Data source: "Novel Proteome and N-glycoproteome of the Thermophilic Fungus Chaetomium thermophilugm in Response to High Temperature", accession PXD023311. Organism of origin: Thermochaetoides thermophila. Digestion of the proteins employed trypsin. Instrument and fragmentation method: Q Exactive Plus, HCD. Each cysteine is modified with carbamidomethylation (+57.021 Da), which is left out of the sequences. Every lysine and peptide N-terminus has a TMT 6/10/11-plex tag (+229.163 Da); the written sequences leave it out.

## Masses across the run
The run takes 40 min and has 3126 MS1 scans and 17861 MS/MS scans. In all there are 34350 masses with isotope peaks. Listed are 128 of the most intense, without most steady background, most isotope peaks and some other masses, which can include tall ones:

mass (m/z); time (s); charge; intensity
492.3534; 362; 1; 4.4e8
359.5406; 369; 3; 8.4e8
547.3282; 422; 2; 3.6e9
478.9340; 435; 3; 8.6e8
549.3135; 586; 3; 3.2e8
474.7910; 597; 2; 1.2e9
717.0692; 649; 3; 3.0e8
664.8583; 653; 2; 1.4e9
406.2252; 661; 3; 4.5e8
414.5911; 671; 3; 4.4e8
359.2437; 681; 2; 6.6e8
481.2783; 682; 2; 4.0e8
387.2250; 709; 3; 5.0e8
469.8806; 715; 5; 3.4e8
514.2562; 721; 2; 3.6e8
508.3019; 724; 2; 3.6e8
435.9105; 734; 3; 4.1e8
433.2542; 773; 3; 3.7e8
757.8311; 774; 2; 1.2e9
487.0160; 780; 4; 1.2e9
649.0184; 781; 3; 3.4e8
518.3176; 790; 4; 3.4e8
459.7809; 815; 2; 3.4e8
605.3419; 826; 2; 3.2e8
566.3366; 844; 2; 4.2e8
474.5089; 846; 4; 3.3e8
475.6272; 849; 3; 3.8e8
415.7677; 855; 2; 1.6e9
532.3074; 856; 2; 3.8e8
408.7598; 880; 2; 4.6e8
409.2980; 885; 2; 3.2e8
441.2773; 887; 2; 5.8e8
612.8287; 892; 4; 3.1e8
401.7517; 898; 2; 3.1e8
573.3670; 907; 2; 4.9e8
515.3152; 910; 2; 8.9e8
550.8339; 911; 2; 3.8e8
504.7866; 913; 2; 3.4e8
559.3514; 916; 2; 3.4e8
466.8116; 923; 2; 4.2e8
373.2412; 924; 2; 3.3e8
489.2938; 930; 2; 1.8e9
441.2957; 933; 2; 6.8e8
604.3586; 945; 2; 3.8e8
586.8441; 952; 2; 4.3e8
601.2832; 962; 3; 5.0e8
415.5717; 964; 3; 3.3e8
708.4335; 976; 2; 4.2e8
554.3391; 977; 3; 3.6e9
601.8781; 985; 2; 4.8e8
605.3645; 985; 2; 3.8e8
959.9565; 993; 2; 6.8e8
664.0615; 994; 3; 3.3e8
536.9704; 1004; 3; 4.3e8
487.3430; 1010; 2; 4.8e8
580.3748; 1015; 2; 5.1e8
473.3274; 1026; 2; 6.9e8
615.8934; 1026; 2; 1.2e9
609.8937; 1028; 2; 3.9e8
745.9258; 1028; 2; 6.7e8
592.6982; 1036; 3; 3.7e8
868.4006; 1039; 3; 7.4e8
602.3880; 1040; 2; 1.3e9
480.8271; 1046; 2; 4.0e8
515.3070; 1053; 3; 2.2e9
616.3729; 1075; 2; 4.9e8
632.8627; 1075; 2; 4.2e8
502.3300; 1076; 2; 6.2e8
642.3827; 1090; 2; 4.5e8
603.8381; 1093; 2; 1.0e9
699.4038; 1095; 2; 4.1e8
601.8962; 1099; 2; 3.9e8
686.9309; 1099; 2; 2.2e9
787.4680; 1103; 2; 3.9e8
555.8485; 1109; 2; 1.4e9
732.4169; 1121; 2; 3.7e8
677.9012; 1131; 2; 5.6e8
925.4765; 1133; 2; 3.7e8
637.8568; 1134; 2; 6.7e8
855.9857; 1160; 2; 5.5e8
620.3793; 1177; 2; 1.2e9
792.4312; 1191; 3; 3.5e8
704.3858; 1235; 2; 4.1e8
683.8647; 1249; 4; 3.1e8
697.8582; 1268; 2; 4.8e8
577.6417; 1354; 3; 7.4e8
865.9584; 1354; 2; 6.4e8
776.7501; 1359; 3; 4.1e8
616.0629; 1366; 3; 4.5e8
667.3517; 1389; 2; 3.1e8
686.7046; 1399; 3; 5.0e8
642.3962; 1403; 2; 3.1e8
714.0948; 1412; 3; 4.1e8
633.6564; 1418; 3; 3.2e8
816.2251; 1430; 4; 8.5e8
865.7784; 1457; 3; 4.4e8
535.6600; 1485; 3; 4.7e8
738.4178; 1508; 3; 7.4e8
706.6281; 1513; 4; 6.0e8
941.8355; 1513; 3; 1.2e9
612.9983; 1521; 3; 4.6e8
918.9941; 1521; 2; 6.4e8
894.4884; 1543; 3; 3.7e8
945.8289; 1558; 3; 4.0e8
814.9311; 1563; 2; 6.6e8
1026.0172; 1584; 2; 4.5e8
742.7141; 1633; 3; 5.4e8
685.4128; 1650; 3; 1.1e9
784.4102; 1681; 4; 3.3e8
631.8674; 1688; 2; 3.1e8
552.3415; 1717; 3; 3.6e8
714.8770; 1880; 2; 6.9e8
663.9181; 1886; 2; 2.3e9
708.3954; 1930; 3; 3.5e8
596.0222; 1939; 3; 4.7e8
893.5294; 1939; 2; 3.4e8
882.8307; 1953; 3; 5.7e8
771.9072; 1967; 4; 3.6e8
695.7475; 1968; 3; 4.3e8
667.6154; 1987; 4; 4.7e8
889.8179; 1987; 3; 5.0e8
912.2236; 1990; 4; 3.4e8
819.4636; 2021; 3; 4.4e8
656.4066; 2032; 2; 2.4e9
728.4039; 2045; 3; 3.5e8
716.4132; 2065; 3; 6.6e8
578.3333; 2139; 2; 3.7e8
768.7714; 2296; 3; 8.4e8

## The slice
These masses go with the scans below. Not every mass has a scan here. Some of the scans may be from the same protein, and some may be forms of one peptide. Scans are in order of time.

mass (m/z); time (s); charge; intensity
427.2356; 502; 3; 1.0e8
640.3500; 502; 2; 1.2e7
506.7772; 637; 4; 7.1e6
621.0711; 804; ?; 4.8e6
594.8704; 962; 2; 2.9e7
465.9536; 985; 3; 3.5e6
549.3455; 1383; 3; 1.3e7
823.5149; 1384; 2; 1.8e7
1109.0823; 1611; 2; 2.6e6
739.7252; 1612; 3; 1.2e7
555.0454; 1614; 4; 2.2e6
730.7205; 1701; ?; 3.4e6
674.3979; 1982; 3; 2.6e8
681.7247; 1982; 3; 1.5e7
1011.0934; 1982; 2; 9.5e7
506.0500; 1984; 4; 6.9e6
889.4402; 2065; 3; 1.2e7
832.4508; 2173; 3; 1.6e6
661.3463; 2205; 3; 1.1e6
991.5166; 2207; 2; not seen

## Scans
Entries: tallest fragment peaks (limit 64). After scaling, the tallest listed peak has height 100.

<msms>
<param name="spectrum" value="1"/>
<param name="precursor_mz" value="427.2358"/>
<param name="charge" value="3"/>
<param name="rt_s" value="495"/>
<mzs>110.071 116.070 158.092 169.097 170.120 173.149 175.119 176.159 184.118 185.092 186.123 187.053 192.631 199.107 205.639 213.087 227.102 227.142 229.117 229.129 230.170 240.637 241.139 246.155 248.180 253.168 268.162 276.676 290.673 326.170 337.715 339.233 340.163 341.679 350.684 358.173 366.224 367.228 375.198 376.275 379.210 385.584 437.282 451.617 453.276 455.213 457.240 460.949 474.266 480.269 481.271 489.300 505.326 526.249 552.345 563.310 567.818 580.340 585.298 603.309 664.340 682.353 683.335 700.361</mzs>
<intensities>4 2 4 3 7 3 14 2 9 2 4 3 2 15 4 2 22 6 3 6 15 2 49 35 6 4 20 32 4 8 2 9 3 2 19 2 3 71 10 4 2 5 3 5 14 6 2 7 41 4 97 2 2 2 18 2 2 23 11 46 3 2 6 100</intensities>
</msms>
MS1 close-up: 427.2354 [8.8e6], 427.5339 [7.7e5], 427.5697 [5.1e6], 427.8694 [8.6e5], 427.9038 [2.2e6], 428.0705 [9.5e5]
Call: HNVPEVEAR
Confidence: very strong
Fragment ions:
- 700.361: y6
- 481.271: b2
- 367.228: b1
- 241.139: b2²⁺
- 603.309: y5
- 474.266: y4
- 246.155: y2
- 580.340: b3
- 227.102: int. PE
- 350.684: y6²⁺
- 552.345: a3
- 230.170: cleaved tag
- 199.107: int. PE-CO
- 175.119: y1
- 453.276: a2
- 585.298: y5-H2O
- 375.198: y3
- 184.118: b1²⁺
- 339.233: a1
- 326.170: int. VPE
- 455.213: int. PEVE
- 229.129: y2-NH3
- 683.335: y6-NH3
- 110.071: immonium H
- 158.092: y1-NH3
- 290.673: b3²⁺
- 229.117: int. EV
- 341.679: y6-H2O²⁺
- 563.310: b3-NH3
- 457.240: y8²⁺
- 358.173: y3-NH3
- 526.249: int. PEVEA
- 682.353: y6-H2O

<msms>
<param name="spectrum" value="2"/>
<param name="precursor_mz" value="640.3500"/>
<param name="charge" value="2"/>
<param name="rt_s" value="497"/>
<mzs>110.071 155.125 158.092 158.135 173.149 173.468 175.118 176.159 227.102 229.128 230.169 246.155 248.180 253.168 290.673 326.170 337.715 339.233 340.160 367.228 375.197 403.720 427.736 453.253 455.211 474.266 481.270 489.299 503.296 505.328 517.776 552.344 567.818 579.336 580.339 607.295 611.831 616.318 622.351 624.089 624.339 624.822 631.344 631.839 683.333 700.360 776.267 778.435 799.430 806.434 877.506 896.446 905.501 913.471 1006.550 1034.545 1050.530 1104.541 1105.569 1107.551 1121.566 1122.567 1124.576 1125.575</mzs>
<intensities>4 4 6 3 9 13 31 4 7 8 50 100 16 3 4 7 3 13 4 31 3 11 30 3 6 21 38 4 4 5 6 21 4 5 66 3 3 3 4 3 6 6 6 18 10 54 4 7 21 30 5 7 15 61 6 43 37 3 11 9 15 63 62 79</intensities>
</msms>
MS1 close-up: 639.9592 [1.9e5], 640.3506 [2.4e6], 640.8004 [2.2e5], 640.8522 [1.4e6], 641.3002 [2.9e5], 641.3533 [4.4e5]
The same neutral mass as scan 1, in a different charge state and at about the same time. Shared peaks include that scan's b1, b2, b3, y1, y2, y3, y4 and y6.
Call: HNVPEVEAR
Confidence: very strong
Fragment ions:
- 246.155: y2
- 580.339: b3
- 913.471: y8
- 700.360: y6
- 230.169: cleaved tag
- 1034.545: b7
- 481.270: b2
- 367.228: b1
- 175.118: y1
- 806.434: b5
- 474.266: y4
- 552.344: a3
- 799.430: y7
- 631.839: precursor-NH3²⁺
- 905.501: b6
- 339.233: a1
- 403.720: b5²⁺
- 683.333: y6-NH3
- 229.128: y2-NH3
- 326.170: int. VPE
- 896.446: y8-NH3
- 227.102: int. PE
- 778.435: a5
- 517.776: b7²⁺
- 455.211: int. PEVE
- 631.344: precursor-H2O²⁺
- 1006.550: a7
- 158.092: y1-NH3
- 877.506: a6
- 110.071: immonium H
- 453.253: b6²⁺
- 375.197: y3

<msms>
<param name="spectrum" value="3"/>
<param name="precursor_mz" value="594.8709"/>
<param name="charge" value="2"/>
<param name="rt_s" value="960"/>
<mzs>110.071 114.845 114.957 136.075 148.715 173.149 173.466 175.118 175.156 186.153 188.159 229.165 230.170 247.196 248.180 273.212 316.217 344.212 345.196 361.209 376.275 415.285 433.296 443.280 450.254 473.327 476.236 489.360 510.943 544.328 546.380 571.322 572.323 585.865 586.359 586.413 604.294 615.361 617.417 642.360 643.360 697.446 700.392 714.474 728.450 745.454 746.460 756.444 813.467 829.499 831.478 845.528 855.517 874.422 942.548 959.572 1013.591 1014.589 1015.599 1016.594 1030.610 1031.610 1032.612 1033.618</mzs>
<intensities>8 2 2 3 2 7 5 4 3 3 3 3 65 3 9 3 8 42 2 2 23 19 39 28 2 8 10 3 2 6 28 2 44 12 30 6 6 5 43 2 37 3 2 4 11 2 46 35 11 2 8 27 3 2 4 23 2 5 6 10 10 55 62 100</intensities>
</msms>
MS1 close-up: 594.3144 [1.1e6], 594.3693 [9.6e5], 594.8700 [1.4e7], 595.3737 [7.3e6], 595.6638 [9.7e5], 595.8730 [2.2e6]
Call: NVEALGK
Confidence: very strong
Fragment ions:
- 230.170: cleaved tag
- 746.460: y5
- 572.323: b3
- 617.417: y4
- 344.212: b1
- 433.296: y2
- 643.360: b4
- 756.444: b5
- 586.359: precursor-NH3²⁺
- 443.280: b2
- 546.380: y3
- 845.528: y6
- 376.275: y1
- 415.285: a2
- 585.865: precursor-H2O²⁺
- 813.467: b6
- 728.450: y5-H2O
- 316.217: a1
- 544.328: a3
- 615.361: a4

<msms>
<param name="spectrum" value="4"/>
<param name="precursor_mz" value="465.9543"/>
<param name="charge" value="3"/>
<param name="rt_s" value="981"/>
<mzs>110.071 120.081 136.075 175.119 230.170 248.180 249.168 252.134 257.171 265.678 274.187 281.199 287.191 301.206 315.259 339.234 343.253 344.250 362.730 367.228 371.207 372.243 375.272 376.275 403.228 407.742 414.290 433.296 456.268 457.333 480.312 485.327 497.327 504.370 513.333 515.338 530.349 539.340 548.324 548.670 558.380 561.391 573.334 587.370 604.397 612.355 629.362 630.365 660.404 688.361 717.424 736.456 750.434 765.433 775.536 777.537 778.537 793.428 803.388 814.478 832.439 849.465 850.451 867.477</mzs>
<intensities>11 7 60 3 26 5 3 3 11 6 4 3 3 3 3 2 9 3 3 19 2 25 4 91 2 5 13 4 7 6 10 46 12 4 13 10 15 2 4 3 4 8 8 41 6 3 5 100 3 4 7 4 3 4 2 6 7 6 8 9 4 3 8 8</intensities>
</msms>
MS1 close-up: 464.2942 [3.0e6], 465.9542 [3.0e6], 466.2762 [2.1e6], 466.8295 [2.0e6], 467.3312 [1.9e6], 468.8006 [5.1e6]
Call: AAIPPGFHK
Confidence: very strong
Fragment ions:
- 376.275: y1
- 485.327: b3
- 230.170: cleaved tag
- 372.243: b2
- 513.333: y2
- 110.071: immonium H
- 257.171: y2²⁺
- 814.478: y5
- 717.424: y4
- 456.268: y6²⁺
- 120.081: immonium F
- 457.333: a3
- 407.742: y5²⁺
- 736.456: b6
- 548.324: y8²⁺
- 301.206: b1
- 660.404: y3
- 344.250: a2
- 252.134: int. PPG
Apparently also in the isolation window: HIIDDGLEVR, charge 3, m/z 465.93; its peaks: y1 175.119, y2 274.187, y3 403.228, b2 480.312, y5 573.334, y6 688.361, y7 803.388

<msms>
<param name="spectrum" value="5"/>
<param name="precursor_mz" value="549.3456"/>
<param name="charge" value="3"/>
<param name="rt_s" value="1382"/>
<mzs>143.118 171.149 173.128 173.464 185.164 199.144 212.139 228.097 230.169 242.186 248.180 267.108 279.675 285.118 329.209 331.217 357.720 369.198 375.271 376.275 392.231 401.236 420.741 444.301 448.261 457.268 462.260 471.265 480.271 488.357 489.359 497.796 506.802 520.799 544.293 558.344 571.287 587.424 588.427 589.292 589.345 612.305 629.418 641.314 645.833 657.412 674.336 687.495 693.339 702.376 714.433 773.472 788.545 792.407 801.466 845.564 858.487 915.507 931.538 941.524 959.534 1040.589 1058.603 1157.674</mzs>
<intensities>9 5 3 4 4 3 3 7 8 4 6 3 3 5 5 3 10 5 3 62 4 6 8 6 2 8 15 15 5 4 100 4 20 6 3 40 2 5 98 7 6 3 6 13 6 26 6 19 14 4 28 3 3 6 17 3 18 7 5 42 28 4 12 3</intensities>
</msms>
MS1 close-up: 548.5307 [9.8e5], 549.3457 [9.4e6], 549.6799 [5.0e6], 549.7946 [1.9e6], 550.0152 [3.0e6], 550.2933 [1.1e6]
Call: TLNVGSGTVVIK
Confidence: very strong
Fragment ions:
- 489.359: y2
- 588.427: y3
- 376.275: y1
- 941.524: b8-H2O
- 558.344: b3
- 959.534: b8
- 714.433: b5
- 657.412: b4
- 687.495: y4
- 858.487: b7
- 801.466: b6
- 1058.603: b9
- 230.169: cleaved tag
- 444.301: b2
- 629.418: a4
- 171.149: int. VV-CO
- 931.538: a8
- 1040.589: b9-H2O
- 788.545: y5
- 199.144: int. VV
- 773.472: a6
- 1157.674: b10
- 331.217: b1
- 845.564: y6

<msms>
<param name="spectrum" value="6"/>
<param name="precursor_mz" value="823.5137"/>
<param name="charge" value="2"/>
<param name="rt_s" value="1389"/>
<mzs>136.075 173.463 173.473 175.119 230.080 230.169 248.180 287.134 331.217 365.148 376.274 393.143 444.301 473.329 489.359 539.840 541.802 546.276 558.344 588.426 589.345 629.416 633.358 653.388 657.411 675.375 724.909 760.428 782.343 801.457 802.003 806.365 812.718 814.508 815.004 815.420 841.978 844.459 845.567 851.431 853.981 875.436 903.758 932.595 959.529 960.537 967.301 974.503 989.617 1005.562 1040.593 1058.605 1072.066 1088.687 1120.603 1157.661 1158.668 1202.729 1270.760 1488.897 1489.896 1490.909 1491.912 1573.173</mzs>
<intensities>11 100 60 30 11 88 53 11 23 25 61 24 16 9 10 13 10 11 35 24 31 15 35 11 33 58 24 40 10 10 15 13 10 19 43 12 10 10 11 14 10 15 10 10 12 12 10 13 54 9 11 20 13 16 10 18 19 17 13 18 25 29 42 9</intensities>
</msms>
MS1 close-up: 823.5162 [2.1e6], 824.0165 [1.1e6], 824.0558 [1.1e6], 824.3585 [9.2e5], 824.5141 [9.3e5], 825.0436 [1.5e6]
Same neutral mass as scan 5, in a different charge state and at about the same time. Shared peaks include that scan's b6, b8, b9, b10, y1, y2, y3 and y6.
Call: TLNVGSGTVVIK
Confidence: very strong
Fragment ions:
- 230.169: cleaved tag
- 376.274: y1
- 989.617: y8
- 815.004: precursor-NH3²⁺
- 558.344: b3
- 657.411: b4
- 588.426: y3
- 331.217: b1
- 1058.605: b9
- 1158.668: b10 iso1
- 814.508: precursor-H2O²⁺
- 1157.661: b10
- 1202.729: y10
- 444.301: b2
- 1088.687: y9
- 629.416: a4
- 1270.760: b11
- 960.537: b8 iso1
- 959.529: b8
- 1040.593: b9-H2O
- 845.567: y6
- 932.595: y7
- 801.457: b6
- 489.359: y2

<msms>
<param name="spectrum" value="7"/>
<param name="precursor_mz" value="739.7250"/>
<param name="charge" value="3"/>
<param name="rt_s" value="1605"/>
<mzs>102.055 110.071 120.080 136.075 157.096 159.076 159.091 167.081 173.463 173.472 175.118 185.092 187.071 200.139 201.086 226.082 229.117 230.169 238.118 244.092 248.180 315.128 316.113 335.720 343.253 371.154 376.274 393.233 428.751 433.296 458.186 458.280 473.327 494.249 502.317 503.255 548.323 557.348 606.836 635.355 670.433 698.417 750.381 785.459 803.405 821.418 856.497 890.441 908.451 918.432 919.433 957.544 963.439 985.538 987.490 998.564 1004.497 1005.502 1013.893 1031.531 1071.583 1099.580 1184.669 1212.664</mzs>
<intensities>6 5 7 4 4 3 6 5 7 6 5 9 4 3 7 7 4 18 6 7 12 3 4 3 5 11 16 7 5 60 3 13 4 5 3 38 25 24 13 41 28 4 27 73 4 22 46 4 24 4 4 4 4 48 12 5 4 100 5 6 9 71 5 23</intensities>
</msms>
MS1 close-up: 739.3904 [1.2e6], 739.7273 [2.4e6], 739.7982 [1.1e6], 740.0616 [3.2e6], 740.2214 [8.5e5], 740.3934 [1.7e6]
Call: IDVLDAENLPSADSN[Deamidated]GK
Confidence: very strong
Fragment ions:
- 1005.502: y8
- 785.459: b5
- 1099.580: b8
- 433.296: y2
- 985.538: b7
- 856.497: b6
- 635.355: y4
- 503.255: y8²⁺
- 670.433: b4
- 750.381: y5
- 548.323: y3
- 908.451: y7
- 557.348: b3
- 1212.664: b9
- 821.418: y6
- 230.169: cleaved tag
- 376.274: y1
- 458.280: b2
- 987.490: y8-H2O
- 371.154: int. PSAD
- 185.092: int. PS
- 1071.583: a8
- 226.082: int. EN-H2O
- 201.086: int. AE
- 244.092: int. EN
- 102.055: immonium E
- 494.249: y8-H2O²⁺
- 1184.669: a9
- 343.253: b1
- 167.081: int. PS-H2O
- 957.544: a7
- 157.096: int. PS-CO
- 316.113: int. DAE
- 890.441: y7-H2O
- 187.071: int. DA
- 229.117: int. LD
- 803.405: y6-H2O
- 315.128: int. AEN
- 159.076: int. SA
- 458.186: int. PSADS

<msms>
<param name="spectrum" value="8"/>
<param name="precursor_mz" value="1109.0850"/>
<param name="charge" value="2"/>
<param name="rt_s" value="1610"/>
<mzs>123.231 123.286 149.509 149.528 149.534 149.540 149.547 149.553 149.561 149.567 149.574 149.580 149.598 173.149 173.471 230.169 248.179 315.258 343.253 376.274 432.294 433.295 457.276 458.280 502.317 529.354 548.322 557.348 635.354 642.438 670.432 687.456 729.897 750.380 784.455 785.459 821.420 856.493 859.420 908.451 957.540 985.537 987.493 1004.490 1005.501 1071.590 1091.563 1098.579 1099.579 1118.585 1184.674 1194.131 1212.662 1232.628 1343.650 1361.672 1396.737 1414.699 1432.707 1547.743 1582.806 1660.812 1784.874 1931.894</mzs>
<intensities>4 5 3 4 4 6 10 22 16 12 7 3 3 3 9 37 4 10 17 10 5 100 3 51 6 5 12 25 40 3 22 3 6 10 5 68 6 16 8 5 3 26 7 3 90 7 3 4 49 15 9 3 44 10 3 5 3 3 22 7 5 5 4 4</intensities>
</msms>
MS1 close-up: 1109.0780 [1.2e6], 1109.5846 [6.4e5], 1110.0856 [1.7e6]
Same neutral mass as scan 7, in a different charge state and at about the same time. Shared peaks include that scan's y1, y2, y3, y4, y5, y6, y7 and y8.
Call: IDVLDAENLPSADSN[Deamidated]GK
Confidence: very strong
Fragment ions:
- 433.295: y2
- 1005.501: y8
- 785.459: b5
- 458.280: b2
- 1099.579: b8
- 1212.662: b9
- 635.354: y4
- 230.169: cleaved tag
- 985.537: b7
- 557.348: b3
- 1432.707: y12
- 670.432: b4
- 343.253: b1
- 856.493: b6
- 1118.585: y9
- 548.322: y3
- 315.258: a1
- 1232.628: y10
- 750.380: y5
- 376.274: y1
- 1184.674: a9
- 1071.590: a8
- 987.493: y8-H2O
- 1547.743: y13
- 821.420: y6
- 908.451: y7
- 529.354: a3
- 1582.806: b13
- 1660.812: y14
- 1361.672: y11
- 1784.874: b15
- 1414.699: y12-H2O
- 957.540: a7
- 1396.737: b11
- 642.438: a4
- 1343.650: y11-H2O

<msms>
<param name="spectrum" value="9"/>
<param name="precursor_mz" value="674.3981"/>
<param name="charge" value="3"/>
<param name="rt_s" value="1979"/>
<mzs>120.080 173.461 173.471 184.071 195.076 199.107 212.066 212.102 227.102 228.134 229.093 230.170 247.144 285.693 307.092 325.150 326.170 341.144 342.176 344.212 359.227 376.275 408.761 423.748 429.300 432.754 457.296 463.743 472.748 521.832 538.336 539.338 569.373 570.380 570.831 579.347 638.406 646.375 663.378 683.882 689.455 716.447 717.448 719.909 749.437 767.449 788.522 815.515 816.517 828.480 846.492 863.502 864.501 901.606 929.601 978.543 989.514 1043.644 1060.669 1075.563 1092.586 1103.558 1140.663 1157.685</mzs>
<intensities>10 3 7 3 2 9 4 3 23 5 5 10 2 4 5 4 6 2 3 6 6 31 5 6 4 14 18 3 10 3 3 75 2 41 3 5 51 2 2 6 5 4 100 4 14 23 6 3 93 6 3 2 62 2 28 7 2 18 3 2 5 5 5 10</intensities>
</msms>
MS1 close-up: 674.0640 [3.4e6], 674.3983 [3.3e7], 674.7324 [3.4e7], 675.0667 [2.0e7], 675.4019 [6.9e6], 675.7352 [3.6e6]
Call: NILFVINNPEVYK
Confidence: very strong
Fragment ions:
- 717.448: b4
- 816.517: b5
- 539.338: y2
- 864.501: y5
- 638.406: y3
- 570.380: b3
- 376.275: y1
- 929.601: b6
- 767.449: y4
- 227.102: int. PE
- 1043.644: b7
- 457.296: b2
- 432.754: y5²⁺
- 749.437: y4-H2O
- 120.080: immonium F
- 230.170: cleaved tag
- 1157.685: b8
- 199.107: int. PE-CO
- 978.543: y6
- 788.522: a5
- 326.170: int. PEV
- 423.748: y5-H2O²⁺
- 344.212: b1
- 229.093: int. NN
- 1092.586: y7
- 1140.663: b8-NH3
- 228.134: int. IN
- 689.455: a4
- 429.300: a2
- 846.492: y5-H2O
- 342.176: int. INN
- 212.102: int. NP
- 1075.563: y7-NH3
- 341.144: int. NPE
- 247.144: int. FV
- 901.606: a6

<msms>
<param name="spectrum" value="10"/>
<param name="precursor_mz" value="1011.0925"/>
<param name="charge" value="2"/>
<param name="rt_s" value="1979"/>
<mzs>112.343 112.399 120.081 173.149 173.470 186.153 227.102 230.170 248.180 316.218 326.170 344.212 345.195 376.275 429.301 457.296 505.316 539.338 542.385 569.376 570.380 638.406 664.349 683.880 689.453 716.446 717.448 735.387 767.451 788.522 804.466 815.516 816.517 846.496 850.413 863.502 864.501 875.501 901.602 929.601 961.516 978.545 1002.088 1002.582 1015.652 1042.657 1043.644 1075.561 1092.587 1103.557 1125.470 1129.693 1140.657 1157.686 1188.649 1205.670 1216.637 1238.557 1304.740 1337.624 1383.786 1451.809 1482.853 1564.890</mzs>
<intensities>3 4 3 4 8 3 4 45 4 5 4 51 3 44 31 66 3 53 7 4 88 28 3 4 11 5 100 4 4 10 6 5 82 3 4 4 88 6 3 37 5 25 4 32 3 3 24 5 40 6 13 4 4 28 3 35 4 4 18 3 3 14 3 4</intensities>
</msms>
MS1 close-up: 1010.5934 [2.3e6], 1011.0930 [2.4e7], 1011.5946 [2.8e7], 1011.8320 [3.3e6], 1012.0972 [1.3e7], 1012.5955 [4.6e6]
The same neutral mass as scan 9, in a different charge state and at about the same time. The peaks in common include that scan's b8, y1, y2, y3, y4, y5, y6 and y7.
Call: NILFVINNPEVYK
Confidence: very strong
Fragment ions:
- 717.448: b4
- 570.380: b3
- 864.501: y5
- 816.517: b5
- 457.296: b2
- 539.338: y2
- 344.212: b1
- 230.170: cleaved tag
- 376.275: y1
- 1092.587: y7
- 929.601: b6
- 1205.670: y8
- 1002.582: precursor-NH3²⁺
- 429.301: a2
- 1157.686: b8
- 638.406: y3
- 978.545: y6
- 1043.644: b7
- 1304.740: y9
- 1451.809: y10
- 689.453: a4
- 788.522: a5
- 542.385: a3
- 1075.561: y7-NH3
- 316.218: a1
- 961.516: y6-NH3
- 1564.890: y11
- 227.102: int. PE
- 1129.693: a8
- 326.170: int. PEV
- 767.451: y4
- 1140.657: b8-NH3
- 1002.088: precursor-H2O²⁺
- 846.496: y5-H2O
- 1482.853: b11
- 1015.652: a7
- 1383.786: b10
- 901.602: a6
- 1188.649: y8-NH3
- 120.081: immonium F

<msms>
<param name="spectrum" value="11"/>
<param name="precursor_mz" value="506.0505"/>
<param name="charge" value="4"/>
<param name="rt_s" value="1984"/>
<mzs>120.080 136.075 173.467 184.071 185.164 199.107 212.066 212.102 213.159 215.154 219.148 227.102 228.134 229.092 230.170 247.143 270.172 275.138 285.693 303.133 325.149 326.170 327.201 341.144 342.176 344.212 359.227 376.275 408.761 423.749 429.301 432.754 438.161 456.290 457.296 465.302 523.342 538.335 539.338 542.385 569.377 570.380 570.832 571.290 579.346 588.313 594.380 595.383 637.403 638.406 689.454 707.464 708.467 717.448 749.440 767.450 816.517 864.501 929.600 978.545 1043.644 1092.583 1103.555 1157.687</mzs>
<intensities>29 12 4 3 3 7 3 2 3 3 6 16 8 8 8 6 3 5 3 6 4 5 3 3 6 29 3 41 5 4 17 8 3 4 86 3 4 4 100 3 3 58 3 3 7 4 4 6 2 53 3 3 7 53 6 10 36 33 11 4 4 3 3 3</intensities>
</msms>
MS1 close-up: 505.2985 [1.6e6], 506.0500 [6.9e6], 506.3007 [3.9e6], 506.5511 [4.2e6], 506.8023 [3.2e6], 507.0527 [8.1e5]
Same neutral mass as scan 9, at another charge and at about the same time. Shared peaks include that scan's y1, y2, y3, y4, y5, y5²⁺, y6 and y7.
Call: NILFVINNPEVYK
Confidence: very strong
Fragment ions:
- 539.338: y2
- 457.296: b2
- 570.380: b3
- 638.406: y3
- 717.448: b4
- 376.275: y1
- 816.517: b5
- 864.501: y5
- 120.080: immonium F
- 344.212: b1
- 429.301: a2
- 227.102: int. PE
- 136.075: immonium Y
- 929.600: b6
- 767.450: y4
- 230.170: cleaved tag
- 432.754: y5²⁺
- 229.092: int. NN
- 228.134: int. IN
- 199.107: int. PE-CO
- 219.148: int. FV-CO
- 247.143: int. FV
- 342.176: int. INN
- 749.440: y4-H2O
- 326.170: int. PEV
- 1043.644: b7
- 978.545: y6
- 423.749: y5-H2O²⁺
- 1157.687: b8
- 185.164: int. VI-CO
- 270.172: y2²⁺
- 689.454: a4
- 327.201: int. VIN
- 213.159: int. VI
- 542.385: a3
- 1092.583: y7
- 341.144: int. NPE
- 212.102: int. NP

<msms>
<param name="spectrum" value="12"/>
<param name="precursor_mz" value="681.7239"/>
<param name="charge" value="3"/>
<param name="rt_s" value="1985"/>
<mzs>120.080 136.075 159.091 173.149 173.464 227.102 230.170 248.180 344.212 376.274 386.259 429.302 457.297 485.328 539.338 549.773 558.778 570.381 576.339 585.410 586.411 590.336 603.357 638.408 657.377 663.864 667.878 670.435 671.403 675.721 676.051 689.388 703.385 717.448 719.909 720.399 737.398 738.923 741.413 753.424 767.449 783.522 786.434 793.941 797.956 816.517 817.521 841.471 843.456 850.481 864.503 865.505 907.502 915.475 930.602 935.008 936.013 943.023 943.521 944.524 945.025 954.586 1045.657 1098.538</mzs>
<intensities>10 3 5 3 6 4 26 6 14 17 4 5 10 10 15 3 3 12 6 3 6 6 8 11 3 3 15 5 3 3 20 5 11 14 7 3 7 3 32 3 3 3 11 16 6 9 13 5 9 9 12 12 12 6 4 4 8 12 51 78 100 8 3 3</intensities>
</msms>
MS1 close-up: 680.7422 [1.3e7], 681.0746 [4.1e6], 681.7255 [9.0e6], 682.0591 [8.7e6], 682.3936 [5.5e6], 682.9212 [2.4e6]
Call: not identified

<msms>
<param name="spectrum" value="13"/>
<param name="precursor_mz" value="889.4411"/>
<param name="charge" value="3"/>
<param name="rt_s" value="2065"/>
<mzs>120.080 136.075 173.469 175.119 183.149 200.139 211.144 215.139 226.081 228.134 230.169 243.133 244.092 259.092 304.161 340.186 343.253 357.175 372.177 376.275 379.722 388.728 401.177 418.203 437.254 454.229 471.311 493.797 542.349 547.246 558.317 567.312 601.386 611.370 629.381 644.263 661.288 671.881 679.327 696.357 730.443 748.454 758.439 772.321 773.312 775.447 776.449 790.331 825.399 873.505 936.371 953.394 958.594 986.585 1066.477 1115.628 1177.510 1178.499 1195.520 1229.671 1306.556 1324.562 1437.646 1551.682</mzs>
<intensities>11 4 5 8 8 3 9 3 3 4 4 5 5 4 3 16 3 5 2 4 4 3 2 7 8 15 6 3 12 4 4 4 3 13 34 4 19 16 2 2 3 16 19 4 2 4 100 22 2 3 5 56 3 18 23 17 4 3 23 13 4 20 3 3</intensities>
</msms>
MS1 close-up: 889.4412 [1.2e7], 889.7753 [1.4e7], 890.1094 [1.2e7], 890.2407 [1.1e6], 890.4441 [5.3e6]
Call: LGAASFPLENLEEIYENENER
Confidence: very strong
Fragment ions:
- 776.449: b6
- 953.394: y7
- 629.381: b5
- 1195.520: y9
- 1066.477: y8
- 790.331: y6
- 1324.562: y10
- 661.288: y5
- 758.439: b6-H2O
- 986.585: b8
- 1115.628: b9
- 748.454: a6
- 340.186: int. PLE
- 454.229: int. PLEN
- 1229.671: b10
- 611.370: b5-H2O
- 542.349: b4
- 120.080: immonium F
- 211.144: int. PL
- 183.149: int. PL-CO
- 175.119: y1
- 418.203: y3
- 471.311: b3
- 357.175: int. LEN
- 244.092: int. EN
- 243.133: int. LE
- 936.371: y7-NH3
- 1177.510: y9-H2O
- 228.134: int. NL
- 136.075: immonium Y
- 567.312: int. PLENL
- 547.246: y4
- 772.321: y6-H2O
- 644.263: y5-NH3
- 230.169: cleaved tag
- 259.092: int. EE
- 1306.556: y10-H2O
- 1178.499: y9-NH3
- 1437.646: y11
- 200.139: int. NL-CO
- 215.139: int. LE-CO
- 343.253: b1
- 1551.682: y12
- 226.081: int. EN-H2O
- 958.594: a8
- 304.161: y2
- 601.386: a5
- 873.505: b7
- 372.177: int. LEE
- 401.177: y3-NH3
- 696.357: int. PLENLE

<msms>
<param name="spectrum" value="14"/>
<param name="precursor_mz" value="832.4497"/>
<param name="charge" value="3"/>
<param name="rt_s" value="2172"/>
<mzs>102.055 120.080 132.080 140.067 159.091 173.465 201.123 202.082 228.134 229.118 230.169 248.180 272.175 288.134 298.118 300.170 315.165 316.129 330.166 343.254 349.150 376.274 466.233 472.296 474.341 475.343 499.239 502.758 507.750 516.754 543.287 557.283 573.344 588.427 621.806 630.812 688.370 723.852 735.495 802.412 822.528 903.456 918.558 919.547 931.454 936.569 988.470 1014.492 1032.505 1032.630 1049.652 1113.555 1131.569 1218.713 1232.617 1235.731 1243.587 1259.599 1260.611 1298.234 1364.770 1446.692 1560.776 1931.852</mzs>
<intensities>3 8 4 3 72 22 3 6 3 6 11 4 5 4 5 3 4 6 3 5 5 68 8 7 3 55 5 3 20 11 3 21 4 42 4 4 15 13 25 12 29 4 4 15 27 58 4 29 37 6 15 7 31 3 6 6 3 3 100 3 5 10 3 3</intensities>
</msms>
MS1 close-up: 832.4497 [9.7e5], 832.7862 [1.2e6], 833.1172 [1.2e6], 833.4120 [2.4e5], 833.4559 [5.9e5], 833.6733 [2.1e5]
Call: LETDNETVEWINSFLVK
Confidence: very strong
Fragment ions:
- 1260.611: b9
- 159.091: immonium W
- 376.274: y1
- 936.569: y6
- 475.343: y2
- 588.427: y3
- 1032.505: b7
- 1131.569: b8
- 1014.492: b7-H2O
- 822.528: y5
- 931.454: b6
- 735.495: y4
- 919.547: y6-NH3
- 1049.652: y7
- 688.370: b4
- 802.412: b5
- 230.169: cleaved tag
- 1446.692: b10
- 120.080: immonium F
- 1113.555: b8-H2O
- 472.296: b2
- 1032.630: y7-NH3
- 1232.617: a9
- 202.082: int. NS
- 1235.731: y8
- 316.129: int. EW
- 229.118: int. VE
- 272.175: int. WI-CO
- 298.118: int. EW-H2O
- 343.254: b1
- 1364.770: y9
- 349.150: int. NSF
- 918.558: y6-H2O
- 315.165: int. INS
- 288.134: int. EW-CO
- 573.344: b3
- 903.456: a6
- 228.134: int. IN
- 201.123: int. TV
- 300.170: int. WI
- 102.055: immonium E
- 330.166: int. ETV
- 1243.587: b9-NH3
- 1218.713: y8-NH3

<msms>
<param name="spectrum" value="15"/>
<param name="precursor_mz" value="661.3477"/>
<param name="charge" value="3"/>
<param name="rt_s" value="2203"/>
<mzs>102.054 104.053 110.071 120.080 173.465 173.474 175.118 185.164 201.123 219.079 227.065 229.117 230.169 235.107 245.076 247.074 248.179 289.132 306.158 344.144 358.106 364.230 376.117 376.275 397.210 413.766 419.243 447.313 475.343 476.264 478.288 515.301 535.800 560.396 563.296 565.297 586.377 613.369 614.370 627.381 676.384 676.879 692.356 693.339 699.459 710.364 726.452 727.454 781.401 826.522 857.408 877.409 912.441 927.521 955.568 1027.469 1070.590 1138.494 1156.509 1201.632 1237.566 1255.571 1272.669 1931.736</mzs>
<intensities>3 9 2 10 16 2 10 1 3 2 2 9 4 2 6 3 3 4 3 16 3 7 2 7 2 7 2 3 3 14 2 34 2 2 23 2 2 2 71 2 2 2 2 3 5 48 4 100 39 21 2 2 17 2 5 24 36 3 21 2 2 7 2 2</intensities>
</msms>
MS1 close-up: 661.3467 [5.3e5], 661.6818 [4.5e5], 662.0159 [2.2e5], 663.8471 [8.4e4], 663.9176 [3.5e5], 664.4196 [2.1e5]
Call: GLDVIVEDMAFSGLMR
Confidence: very strong
Fragment ions:
- 727.454: b5
- 614.370: b4
- 710.364: y6
- 781.401: y7
- 1070.590: b8
- 515.301: b3
- 1027.469: y9
- 563.296: y5
- 1156.509: y10
- 826.522: b6
- 912.441: y8
- 344.144: int. VED
- 476.264: y4
- 175.118: y1
- 120.080: immonium F
- 104.053: immonium M
- 229.117: int. LD
- 1255.571: y11
- 245.076: int. ED
- 699.459: a5
- 955.568: b7
- 289.132: y2-NH3
- 230.169: cleaved tag
- 102.054: immonium E
- 1138.494: y10-H2O
- 201.123: int. LD-CO
- 247.074: int. DM
- 358.106: int. EDM-H2O
- 306.158: y2
- 693.339: y6-NH3
- 419.243: y3
- 1272.669: b10
- 1201.632: b9
- 219.079: int. DM-CO
- 586.377: a4
- 227.065: int. ED-H2O
- 1237.566: y11-H2O
- 235.107: int. FS
- 692.356: y6-H2O
- 376.117: int. EDM

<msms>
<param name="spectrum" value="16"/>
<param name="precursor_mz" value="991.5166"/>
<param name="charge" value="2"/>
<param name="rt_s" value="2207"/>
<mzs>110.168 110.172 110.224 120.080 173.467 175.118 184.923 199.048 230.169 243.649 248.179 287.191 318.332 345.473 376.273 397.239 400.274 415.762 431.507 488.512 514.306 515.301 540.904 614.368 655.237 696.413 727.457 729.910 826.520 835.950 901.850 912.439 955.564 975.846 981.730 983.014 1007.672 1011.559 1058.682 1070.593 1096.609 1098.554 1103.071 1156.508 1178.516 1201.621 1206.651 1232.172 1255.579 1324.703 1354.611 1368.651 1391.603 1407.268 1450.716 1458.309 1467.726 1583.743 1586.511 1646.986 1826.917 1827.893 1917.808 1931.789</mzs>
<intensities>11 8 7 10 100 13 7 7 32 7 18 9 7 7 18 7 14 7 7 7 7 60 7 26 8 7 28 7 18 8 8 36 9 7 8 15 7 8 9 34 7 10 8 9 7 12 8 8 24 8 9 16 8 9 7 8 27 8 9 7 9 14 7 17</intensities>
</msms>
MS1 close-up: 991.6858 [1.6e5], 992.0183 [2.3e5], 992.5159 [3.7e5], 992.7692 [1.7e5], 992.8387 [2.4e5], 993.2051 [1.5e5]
Same neutral mass as scan 15, in a different charge state and at about the same time. Recurring here: that scan's b6, b7, b8, b9, y1, y8, y10 and y11.
Call: GLDVIVEDMAFSGLMR
Confidence: very strong
Fragment ions:
- 515.301: b3
- 912.439: y8
- 1070.593: b8
- 230.169: cleaved tag
- 727.457: b5
- 1467.726: y13
- 614.368: b4
- 1255.579: y11
- 826.520: b6
- 1368.651: y12
- 400.274: b2
- 175.118: y1
- 1201.621: b9
- 120.080: immonium F
- 955.564: b7
- 1156.508: y10
- 287.191: b1

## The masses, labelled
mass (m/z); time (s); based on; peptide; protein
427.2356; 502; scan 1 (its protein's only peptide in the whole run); HNVPEVEAR; ARP2/3 complex 20 kDa subunit-like protein (G0S0X6) (rests on one peptide)
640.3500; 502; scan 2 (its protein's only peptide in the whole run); HNVPEVEAR; ARP2/3 complex 20 kDa subunit-like protein (G0S0X6) (rests on one peptide)
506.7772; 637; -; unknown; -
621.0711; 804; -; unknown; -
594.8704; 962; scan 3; NVEALGK; Putative lipid-binding protein (G0SC68)
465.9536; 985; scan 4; AAIPPGFHK; Putative lipid-binding protein (G0SC68)
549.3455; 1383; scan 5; TLNVGSGTVVIK; Putative lipid-binding protein (G0SC68)
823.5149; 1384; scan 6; TLNVGSGTVVIK; Putative lipid-binding protein (G0SC68)
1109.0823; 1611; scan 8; IDVLDAENLPSADSN[Deamidated]GK; Putative lipid-binding protein (G0SC68)
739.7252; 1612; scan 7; IDVLDAENLPSADSN[Deamidated]GK; Putative lipid-binding protein (G0SC68)
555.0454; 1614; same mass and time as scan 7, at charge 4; IDVLDAENLPSADSN[Deamidated]GK; Putative lipid-binding protein (G0SC68)
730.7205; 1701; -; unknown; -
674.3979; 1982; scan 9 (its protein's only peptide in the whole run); NILFVINNPEVYK; Nascent polypeptide-associated complex subunit alpha (G0S1Q9) (rests on one peptide)
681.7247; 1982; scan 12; unknown; -
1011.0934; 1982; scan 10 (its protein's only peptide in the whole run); NILFVINNPEVYK; Nascent polypeptide-associated complex subunit alpha (G0S1Q9) (rests on one peptide)
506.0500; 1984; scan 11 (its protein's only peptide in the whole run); NILFVINNPEVYK; Nascent polypeptide-associated complex subunit alpha (G0S1Q9) (rests on one peptide)
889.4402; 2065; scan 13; LGAASFPLENLEEIYENENER; Putative lipid-binding protein (G0SC68)
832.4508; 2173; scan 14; LETDNETVEWINSFLVK; Putative lipid-binding protein (G0SC68)
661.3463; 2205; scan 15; GLDVIVEDMAFSGLMR; Putative lipid-binding protein (G0SC68)
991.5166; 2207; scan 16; GLDVIVEDMAFSGLMR; Putative lipid-binding protein (G0SC68)

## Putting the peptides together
- Scans 3, 4, 5, 6, 7, 8, 13, 14, 15 and 16: 7 peptides of Putative lipid-binding protein (CTHT_0056130, G0SC68, Chaetomium thermophilum). These scans cover residues 55-63, 219-235, 338-353, 521-541, 736-742, 1099-1115 and 1421-1432 of its 1993 residues.